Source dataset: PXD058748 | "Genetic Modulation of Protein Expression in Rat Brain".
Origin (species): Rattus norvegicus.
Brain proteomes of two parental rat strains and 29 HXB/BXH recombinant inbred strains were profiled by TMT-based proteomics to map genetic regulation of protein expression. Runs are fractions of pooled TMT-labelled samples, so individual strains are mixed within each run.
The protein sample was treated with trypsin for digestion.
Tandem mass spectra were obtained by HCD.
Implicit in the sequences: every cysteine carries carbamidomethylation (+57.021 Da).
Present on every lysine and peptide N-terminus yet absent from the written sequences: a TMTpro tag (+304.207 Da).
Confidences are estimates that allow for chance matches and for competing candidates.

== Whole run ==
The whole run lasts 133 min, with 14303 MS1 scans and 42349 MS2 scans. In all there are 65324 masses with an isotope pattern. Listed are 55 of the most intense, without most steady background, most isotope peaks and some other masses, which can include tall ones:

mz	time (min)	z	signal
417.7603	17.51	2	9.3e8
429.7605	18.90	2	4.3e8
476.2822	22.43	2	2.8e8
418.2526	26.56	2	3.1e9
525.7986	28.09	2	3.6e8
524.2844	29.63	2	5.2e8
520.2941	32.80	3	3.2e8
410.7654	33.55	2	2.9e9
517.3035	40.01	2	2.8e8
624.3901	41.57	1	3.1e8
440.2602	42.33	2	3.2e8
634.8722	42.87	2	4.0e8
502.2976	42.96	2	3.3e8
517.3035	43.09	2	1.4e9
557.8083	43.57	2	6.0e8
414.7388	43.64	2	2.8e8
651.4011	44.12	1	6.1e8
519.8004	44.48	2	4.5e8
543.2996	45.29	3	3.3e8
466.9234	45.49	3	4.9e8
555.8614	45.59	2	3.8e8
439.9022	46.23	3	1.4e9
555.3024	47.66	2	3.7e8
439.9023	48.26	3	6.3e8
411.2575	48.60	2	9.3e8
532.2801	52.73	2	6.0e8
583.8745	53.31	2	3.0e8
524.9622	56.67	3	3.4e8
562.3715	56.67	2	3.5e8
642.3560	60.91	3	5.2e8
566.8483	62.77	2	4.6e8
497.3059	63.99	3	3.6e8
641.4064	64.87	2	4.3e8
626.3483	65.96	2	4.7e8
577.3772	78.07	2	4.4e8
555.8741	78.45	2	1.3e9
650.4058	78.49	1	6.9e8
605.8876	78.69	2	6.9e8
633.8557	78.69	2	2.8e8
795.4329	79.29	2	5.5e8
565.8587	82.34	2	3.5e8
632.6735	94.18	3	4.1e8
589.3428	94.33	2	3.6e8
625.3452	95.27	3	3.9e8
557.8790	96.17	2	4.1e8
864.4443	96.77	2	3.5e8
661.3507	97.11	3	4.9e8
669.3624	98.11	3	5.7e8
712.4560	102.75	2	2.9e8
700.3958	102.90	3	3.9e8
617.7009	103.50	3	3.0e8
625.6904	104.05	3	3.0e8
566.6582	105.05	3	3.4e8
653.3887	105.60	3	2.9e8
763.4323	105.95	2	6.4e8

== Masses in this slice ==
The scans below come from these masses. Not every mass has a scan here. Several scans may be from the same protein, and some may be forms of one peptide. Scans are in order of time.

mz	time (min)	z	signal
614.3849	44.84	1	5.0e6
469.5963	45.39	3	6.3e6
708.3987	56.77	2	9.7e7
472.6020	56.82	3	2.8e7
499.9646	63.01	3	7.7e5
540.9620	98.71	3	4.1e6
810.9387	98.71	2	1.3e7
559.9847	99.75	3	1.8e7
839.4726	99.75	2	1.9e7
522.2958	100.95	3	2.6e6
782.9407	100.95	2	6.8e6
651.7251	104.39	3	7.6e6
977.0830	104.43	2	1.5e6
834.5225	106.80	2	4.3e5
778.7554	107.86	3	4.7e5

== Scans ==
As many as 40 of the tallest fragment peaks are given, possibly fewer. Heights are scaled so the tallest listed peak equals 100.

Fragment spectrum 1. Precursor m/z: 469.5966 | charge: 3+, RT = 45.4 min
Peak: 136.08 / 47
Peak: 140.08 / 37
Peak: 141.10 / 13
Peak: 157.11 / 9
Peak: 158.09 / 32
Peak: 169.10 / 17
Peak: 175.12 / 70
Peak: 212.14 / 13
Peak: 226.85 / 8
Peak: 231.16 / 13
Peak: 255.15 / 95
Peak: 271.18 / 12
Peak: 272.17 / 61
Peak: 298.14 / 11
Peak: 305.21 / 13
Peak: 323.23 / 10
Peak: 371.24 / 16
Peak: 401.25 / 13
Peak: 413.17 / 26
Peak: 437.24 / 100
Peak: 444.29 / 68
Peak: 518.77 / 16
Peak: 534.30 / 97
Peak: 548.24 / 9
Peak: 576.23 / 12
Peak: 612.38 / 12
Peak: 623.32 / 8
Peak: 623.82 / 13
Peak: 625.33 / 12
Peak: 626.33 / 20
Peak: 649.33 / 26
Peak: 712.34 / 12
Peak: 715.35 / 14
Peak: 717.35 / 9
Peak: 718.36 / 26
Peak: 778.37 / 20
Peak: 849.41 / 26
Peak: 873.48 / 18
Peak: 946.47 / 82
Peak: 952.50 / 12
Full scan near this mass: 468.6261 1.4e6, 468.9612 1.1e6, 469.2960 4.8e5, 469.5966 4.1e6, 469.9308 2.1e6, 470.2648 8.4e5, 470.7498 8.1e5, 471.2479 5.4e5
ID: RPAEDYVPR
Confidence: near certain, 99%
Protein: Transcription elongation factor A like 3 (Tceal6, M0RBL8)
Matched peaks: 136.08 (imm. Y), 141.10 (internal PA-CO), 157.11 (y1-H2O), 158.09 (y1-NH3), 169.10 (internal PA), 175.12 (y1), 231.16 (b1^2), 255.15 (y2-NH3), 271.18 (b2-NH3^2), 272.17 (y2), 298.14 (internal PAE), 305.21 (cleaved tag), 371.24 (y3), 413.17 (internal PAED), 437.24 (b5^2), 518.77 (b6^2), 534.30 (y4), 576.23 (internal PAEDY), 612.38 (b3-NH3), 649.33 (y5), 778.37 (y6), 849.41 (y7), 873.48 (b5), 946.47 (y8)

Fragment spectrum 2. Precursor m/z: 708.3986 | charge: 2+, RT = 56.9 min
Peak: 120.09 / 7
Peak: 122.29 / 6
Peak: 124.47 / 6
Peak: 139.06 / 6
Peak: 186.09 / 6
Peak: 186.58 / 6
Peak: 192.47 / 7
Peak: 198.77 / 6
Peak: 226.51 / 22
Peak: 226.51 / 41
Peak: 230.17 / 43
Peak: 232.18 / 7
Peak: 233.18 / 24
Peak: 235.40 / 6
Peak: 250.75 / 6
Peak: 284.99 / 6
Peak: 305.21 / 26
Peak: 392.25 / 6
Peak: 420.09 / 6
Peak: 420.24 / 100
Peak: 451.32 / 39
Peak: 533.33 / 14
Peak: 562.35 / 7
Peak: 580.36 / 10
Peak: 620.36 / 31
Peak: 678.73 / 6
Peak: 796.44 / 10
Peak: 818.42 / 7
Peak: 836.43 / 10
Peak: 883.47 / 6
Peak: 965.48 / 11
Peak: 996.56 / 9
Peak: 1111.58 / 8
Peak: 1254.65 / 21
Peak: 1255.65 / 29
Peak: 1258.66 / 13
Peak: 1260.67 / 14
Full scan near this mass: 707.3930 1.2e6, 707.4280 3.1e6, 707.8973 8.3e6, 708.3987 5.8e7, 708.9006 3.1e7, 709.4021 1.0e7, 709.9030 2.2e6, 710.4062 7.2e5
ID: DLSSEEK
Confidence: very likely, 95%
Protein: Tetraspanin-2 (Tspan2, Q9JJW1)
Matched peaks: 305.21 (cleaved tag), 392.25 (a1), 420.24 (b1), 451.32 (y1), 533.33 (b2), 562.35 (y2-H2O), 580.36 (y2), 620.36 (b3), 796.44 (y4), 818.42 (b5-H2O), 836.43 (b5), 883.47 (y5), 965.48 (b6), 996.56 (y6)

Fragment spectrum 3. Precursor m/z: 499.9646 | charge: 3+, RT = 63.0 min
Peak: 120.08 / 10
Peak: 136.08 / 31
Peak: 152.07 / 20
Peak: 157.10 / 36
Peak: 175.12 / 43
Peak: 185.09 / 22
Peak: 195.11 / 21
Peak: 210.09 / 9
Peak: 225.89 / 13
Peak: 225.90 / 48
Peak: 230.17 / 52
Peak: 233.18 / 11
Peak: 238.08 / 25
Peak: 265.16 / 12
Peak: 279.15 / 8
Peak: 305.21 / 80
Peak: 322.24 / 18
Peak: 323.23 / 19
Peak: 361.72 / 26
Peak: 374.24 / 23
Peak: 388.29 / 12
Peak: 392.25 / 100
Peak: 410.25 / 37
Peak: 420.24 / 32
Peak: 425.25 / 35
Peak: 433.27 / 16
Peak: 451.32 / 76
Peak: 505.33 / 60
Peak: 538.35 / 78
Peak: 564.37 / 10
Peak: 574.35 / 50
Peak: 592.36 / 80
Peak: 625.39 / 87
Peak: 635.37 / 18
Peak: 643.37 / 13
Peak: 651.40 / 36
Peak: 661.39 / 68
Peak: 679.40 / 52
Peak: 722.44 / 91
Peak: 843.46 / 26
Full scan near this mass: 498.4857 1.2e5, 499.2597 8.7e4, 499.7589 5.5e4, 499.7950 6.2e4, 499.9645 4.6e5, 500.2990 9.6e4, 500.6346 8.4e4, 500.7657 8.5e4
ID: SLSSPPSSK
Confidence: near certain, 99%
Protein: Nuclear factor 1 (Nfib, A0ABK0M4W7)
Matched peaks: 157.10 (internal SP-CO), 185.09 (internal SP), 195.11 (internal PP), 305.21 (cleaved tag), 361.72 (y4^2), 392.25 (b1), 410.25 (y5^2), 451.32 (y1), 505.33 (b2), 538.35 (y2), 564.37 (a3), 574.35 (b3-H2O), 592.36 (b3), 625.39 (y3), 651.40 (a4), 661.39 (b4-H2O), 679.40 (b4), 722.44 (y4)

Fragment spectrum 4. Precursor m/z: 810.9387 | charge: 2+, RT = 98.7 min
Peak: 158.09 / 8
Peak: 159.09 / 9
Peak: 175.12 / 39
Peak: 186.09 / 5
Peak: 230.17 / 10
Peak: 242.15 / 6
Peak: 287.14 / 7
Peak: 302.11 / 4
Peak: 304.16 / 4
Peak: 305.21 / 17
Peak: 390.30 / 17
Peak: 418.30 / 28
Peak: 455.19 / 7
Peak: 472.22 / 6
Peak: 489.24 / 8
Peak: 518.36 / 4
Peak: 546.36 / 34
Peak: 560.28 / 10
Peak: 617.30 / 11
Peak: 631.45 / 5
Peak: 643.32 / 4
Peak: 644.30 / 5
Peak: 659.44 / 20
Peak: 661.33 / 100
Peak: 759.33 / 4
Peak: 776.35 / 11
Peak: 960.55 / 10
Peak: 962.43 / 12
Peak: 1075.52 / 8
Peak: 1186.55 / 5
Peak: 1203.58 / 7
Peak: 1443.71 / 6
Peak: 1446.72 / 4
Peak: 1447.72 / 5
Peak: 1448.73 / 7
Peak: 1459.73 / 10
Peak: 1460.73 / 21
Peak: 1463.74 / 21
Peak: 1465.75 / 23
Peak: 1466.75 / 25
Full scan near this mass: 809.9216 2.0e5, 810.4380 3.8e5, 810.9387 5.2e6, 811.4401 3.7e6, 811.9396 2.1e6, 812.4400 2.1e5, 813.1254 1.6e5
ID: LQIWDTAGQER
Confidence: long shot, 35%
Lower-ranked matches: LQLWDTAGQER (long shot, 25%); IQLWDTAGQER (long shot, 25%); IQIWDTAGQER (long shot, 5%)
These differ only by I and L, which have the same mass.
Protein: Ras-related protein Rab-3A (Rab3a, P63012) (or a close relative)
Matched peaks for the first candidate: 158.09 (y1-NH3), 159.09 (imm. W), 175.12 (y1), 186.09 (internal GQ), 242.15 (internal QI), 287.14 (y2-NH3), 302.11 (internal WD), 304.16 (y2), 305.21 (cleaved tag), 390.30 (a1), 418.30 (b1), 472.22 (y4-NH3), 489.24 (y4), 518.36 (a2), 546.36 (b2), 560.28 (y5), 631.45 (a3), 643.32 (y6-H2O), 644.30 (y6-NH3), 659.44 (b3), 661.33 (y6), 759.33 (y7-NH3), 776.35 (y7), 960.55 (b5), 962.43 (y8), 1075.52 (y9), 1186.55 (y10-NH3), 1203.58 (y10)

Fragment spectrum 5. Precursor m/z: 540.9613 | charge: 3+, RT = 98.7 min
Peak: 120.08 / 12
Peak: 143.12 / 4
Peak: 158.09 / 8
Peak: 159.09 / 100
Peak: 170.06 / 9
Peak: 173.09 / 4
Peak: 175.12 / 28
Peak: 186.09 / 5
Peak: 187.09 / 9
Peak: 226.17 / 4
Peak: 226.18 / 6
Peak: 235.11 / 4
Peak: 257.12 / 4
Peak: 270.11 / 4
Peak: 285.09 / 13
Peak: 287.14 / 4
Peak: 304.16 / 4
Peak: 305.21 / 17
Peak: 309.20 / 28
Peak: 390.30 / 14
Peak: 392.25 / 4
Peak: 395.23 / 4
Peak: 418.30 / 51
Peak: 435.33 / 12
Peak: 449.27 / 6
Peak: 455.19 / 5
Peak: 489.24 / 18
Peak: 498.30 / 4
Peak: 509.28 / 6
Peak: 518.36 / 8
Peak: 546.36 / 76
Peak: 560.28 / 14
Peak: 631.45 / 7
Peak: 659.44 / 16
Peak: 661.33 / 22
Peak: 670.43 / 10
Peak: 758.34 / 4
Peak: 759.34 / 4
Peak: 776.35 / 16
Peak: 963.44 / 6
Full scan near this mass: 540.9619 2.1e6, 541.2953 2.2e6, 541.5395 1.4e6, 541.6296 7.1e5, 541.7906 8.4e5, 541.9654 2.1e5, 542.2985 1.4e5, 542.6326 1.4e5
ID: LQIWDTAGQER
Confidence: long shot, 35%
Lower-ranked matches: LQLWDTAGQER (long shot, 25%); IQLWDTAGQER (long shot, 25%); IQIWDTAGQER (long shot, 5%)
These differ only by I and L, which have the same mass.
Protein: Ras-related protein Rab-3A (Rab3a, P63012) (or a close relative)
Matched peaks for the first candidate: 158.09 (y1-NH3), 159.09 (imm. W), 173.09 (internal TA), 175.12 (y1), 186.09 (internal GQ), 257.12 (internal AGQ), 287.14 (y2-NH3), 304.16 (y2), 305.21 (cleaved tag), 390.30 (a1), 418.30 (b1), 489.24 (y4), 518.36 (a2), 546.36 (b2), 560.28 (y5), 631.45 (a3), 659.44 (b3), 661.33 (y6), 758.34 (y7-H2O), 776.35 (y7)

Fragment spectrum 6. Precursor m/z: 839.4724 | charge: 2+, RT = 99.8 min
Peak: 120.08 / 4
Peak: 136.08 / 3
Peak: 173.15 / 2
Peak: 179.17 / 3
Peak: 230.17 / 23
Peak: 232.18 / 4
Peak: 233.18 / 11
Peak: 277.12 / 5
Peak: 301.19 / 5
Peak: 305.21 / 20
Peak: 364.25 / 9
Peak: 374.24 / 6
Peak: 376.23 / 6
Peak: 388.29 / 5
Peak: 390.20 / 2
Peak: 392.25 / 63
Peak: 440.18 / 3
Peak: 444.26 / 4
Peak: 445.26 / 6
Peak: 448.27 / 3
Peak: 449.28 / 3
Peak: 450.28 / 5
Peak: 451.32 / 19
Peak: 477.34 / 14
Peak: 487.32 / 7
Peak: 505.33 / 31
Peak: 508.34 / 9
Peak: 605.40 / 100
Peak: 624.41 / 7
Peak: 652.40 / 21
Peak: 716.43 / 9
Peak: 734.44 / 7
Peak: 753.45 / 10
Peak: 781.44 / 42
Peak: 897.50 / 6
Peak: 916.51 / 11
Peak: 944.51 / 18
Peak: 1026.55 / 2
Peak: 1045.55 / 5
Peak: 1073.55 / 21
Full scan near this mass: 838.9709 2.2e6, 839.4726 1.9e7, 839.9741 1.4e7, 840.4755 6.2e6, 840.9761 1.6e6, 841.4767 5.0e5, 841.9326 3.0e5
ID: SIFEYEPGK
Confidence: near certain, 99%
Protein: Sorbin and SH3 domain-containing protein 2 (Sorbs2, O35413)
Matched peaks: 120.08 (imm. F), 136.08 (imm. Y), 277.12 (internal FE), 305.21 (cleaved tag), 364.25 (a1), 390.20 (internal IFE), 392.25 (b1), 440.18 (internal FEY), 451.32 (y1), 477.34 (a2), 487.32 (b2-H2O), 505.33 (b2), 508.34 (y2), 605.40 (y3), 624.41 (a3), 652.40 (b3), 716.43 (y4-H2O), 734.44 (y4), 753.45 (a4), 781.44 (b4), 897.50 (y5), 916.51 (a5), 944.51 (b5), 1026.55 (y6), 1045.55 (a6), 1073.55 (b6)

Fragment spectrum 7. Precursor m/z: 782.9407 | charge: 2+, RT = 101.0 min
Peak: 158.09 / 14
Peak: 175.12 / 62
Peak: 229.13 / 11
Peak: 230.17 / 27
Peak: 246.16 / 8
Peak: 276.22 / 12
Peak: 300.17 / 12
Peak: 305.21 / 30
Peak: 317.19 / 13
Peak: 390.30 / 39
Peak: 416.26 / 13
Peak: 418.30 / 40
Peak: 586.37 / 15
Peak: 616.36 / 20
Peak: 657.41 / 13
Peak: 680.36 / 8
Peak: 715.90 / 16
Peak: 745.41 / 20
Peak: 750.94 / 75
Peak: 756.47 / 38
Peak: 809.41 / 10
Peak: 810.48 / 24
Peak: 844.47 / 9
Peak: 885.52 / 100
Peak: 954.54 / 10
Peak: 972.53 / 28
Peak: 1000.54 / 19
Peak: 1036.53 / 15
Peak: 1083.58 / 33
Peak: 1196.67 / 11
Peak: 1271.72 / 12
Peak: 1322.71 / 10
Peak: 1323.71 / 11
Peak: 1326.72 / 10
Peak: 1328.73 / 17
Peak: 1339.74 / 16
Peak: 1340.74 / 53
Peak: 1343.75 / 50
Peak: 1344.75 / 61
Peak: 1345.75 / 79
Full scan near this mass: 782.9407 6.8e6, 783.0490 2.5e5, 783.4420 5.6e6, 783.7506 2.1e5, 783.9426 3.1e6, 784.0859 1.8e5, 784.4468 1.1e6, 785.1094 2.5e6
ID: LM(+15.99)DEVAGIVAAR
Confidence: near certain, 99%
Protein: Cytosolic acyl coenzyme A thioester hydrolase (Acot7, Q64559)
Matched peaks: 158.09 (y1-NH3), 175.12 (y1), 229.13 (y2-NH3), 246.16 (y2), 300.17 (y3-NH3), 305.21 (cleaved tag), 317.19 (y3), 390.30 (a1), 416.26 (y4), 418.30 (b1), 586.37 (y6), 616.36 (b3-CH4SO), 657.41 (y7), 680.36 (b3), 745.41 (b4-CH4SO), 750.94 (parent-CH4SO^2), 756.47 (y8), 809.41 (b4), 844.47 (b5-CH4SO), 885.52 (y9), 972.53 (b7-CH4SO), 1000.54 (y10), 1036.53 (b7), 1083.58 (y11-CH4SO)

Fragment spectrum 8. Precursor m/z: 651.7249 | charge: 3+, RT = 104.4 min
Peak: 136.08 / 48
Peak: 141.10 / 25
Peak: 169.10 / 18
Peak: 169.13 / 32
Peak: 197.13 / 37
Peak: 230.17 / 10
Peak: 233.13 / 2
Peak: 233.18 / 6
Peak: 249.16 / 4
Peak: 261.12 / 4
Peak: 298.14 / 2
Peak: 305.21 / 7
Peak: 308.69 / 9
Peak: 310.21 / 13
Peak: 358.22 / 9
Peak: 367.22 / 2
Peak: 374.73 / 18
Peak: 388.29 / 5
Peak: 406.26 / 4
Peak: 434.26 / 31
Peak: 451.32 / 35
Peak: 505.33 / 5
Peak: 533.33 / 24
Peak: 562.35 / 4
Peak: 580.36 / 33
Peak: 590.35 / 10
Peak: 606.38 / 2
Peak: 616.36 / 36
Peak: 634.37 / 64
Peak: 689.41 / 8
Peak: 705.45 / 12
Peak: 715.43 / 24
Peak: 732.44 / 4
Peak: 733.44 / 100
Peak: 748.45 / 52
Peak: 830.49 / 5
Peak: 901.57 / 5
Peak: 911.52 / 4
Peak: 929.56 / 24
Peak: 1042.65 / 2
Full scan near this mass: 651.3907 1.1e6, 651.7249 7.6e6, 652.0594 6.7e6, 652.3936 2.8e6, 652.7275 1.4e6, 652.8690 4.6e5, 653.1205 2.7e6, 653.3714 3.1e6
ID: EVTVPVLYPAEK
Confidence: near certain, 99%
Protein: Cell surface glycoprotein MUC18 (Mcam, Q9EPF2)
Matched peaks: 136.08 (imm. Y), 141.10 (internal PA-CO), 169.10 (internal PA), 169.13 (internal VP-CO), 197.13 (internal VP), 233.13 (internal YP-CO), 261.12 (internal YP), 298.14 (internal PAE), 305.21 (cleaved tag), 310.21 (internal PVL), 374.73 (y4^2), 406.26 (a1), 434.26 (b1), 451.32 (y1), 505.33 (a2), 533.33 (b2), 562.35 (y2-H2O), 580.36 (y2), 606.38 (a3), 616.36 (b3-H2O), 634.37 (b3), 705.45 (a4), 715.43 (b4-H2O), 733.44 (b4), 748.45 (y4), 830.49 (b5), 901.57 (a6), 911.52 (y5), 929.56 (b6), 1042.65 (b7)

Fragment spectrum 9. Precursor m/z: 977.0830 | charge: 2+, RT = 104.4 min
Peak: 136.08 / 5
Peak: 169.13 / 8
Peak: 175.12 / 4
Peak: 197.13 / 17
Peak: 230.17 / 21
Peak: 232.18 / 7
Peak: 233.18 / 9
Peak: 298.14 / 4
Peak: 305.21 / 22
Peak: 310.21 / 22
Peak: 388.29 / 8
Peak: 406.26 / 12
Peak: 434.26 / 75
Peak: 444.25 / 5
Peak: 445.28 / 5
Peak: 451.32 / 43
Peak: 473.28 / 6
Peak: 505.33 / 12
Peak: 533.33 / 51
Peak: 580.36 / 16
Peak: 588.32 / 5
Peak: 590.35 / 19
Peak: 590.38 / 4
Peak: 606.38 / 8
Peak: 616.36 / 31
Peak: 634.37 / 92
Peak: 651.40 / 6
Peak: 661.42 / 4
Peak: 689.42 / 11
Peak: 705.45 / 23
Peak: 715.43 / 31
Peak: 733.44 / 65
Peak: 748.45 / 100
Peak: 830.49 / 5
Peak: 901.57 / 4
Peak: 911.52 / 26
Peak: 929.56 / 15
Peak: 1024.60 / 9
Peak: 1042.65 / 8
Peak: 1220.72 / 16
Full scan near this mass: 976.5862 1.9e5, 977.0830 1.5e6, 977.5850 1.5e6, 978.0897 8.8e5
Same neutral mass as scan 8, at another charge and at about the same time. Recurring here: scan 8's b4, b5, b6, b7, y1, y2, y4 and y5.
ID: EVTVPVLYPAEK
Confidence: near certain, 99%
Protein: Cell surface glycoprotein MUC18 (Mcam, Q9EPF2)
Matched peaks: 136.08 (imm. Y), 169.13 (internal VP-CO), 197.13 (internal VP), 298.14 (internal PAE), 305.21 (cleaved tag), 310.21 (internal PVL), 406.26 (a1), 434.26 (b1), 451.32 (y1), 473.28 (internal PVLY), 505.33 (a2), 533.33 (b2), 580.36 (y2), 606.38 (a3), 616.36 (b3-H2O), 634.37 (b3), 651.40 (y3), 705.45 (a4), 715.43 (b4-H2O), 733.44 (b4), 748.45 (y4), 830.49 (b5), 901.57 (a6), 911.52 (y5), 929.56 (b6), 1024.60 (y6), 1042.65 (b7), 1220.72 (y8)

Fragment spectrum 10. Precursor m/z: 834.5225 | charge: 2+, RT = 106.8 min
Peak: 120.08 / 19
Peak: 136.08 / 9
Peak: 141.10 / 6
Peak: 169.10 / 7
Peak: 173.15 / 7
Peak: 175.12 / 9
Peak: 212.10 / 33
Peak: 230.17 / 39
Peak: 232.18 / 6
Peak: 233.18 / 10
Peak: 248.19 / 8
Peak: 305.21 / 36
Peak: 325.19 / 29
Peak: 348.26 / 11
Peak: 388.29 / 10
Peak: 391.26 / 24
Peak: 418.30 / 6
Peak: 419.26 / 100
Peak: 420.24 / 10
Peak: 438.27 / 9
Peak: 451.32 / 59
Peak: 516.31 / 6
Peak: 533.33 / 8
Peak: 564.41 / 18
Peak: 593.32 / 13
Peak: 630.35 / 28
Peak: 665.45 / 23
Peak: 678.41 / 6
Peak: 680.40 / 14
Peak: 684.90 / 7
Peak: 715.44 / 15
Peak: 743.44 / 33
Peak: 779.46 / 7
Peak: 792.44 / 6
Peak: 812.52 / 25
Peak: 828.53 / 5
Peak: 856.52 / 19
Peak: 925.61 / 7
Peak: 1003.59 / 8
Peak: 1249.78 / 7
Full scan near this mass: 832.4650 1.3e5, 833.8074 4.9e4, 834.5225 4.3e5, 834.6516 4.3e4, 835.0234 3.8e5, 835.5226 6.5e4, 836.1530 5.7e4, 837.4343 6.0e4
ID: NPNLLFTLK
Confidence: near certain, 99%
Protein: RAN binding protein 9 (Ranbp9, A0A8I5Y176)
Matched peaks: 120.08 (imm. F), 212.10 (internal PN), 305.21 (cleaved tag), 325.19 (internal PNL), 391.26 (a1), 419.26 (b1), 438.27 (internal PNLL), 451.32 (y1), 516.31 (b2), 564.41 (y2), 630.35 (b3), 665.45 (y3), 715.44 (a4), 743.44 (b4), 812.52 (y4), 828.53 (a5), 856.52 (b5), 925.61 (y5), 1003.59 (b6), 1249.78 (y8)

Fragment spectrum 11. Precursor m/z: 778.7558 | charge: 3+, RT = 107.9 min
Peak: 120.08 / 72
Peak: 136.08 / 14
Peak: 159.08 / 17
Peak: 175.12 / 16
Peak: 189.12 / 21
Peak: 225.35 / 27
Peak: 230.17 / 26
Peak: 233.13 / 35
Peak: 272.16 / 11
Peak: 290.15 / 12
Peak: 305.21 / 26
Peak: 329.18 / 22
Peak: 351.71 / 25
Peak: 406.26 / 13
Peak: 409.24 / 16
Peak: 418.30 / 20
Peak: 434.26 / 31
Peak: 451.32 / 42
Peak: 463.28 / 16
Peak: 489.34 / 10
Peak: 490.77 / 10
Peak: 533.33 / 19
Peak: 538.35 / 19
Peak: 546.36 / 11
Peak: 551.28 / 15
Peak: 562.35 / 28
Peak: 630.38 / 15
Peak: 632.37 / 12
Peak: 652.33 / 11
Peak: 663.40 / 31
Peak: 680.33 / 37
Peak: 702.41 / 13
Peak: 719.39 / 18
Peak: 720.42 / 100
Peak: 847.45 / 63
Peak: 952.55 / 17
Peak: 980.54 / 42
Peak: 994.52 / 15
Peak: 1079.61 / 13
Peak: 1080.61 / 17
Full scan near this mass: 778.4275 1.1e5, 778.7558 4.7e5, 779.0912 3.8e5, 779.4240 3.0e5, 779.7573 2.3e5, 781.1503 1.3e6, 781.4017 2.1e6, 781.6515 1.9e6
ID: LDGEQFVSLLNEM(+15.99)SK
Confidence: near certain, 99%
Protein: ATP-binding cassette, subfamily A (ABC1), member 8a (Abca8a, D3ZCF8)
Matched peaks: 120.08 (imm. F), 305.21 (cleaved tag), 418.30 (b1), 451.32 (y1), 533.33 (b2), 538.35 (y2), 562.35 (a3), 719.39 (b4), 847.45 (b5), 994.52 (b6)

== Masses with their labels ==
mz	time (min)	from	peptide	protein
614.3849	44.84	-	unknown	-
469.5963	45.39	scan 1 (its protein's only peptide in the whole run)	RPAEDYVPR	Tceal6 (rests on one peptide)
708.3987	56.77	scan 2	DLSSEEK	Tspan2
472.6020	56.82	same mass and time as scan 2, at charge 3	DLSSEEK	Tspan2
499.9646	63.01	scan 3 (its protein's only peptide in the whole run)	SLSSPPSSK	Nfib (rests on one peptide)
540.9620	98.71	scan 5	LQIWDTAGQER (I or L uncertain)	Rab3a (or a close relative)
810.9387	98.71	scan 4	LQIWDTAGQER (I or L uncertain)	Rab3a (or a close relative)
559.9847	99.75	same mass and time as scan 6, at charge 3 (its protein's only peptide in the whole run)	SIFEYEPGK	Sorbs2 (rests on one peptide)
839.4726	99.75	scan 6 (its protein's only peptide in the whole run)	SIFEYEPGK	Sorbs2 (rests on one peptide)
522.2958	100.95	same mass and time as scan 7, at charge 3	LM(+15.99)DEVAGIVAAR	Acot7
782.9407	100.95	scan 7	LM(+15.99)DEVAGIVAAR	Acot7
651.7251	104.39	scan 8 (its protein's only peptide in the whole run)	EVTVPVLYPAEK	Mcam (rests on one peptide)
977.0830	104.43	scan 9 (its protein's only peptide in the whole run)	EVTVPVLYPAEK	Mcam (rests on one peptide)
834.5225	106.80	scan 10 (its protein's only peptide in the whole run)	NPNLLFTLK	Ranbp9 (rests on one peptide)
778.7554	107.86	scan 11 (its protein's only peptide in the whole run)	LDGEQFVSLLNEM(+15.99)SK	Abca8a (rests on one peptide)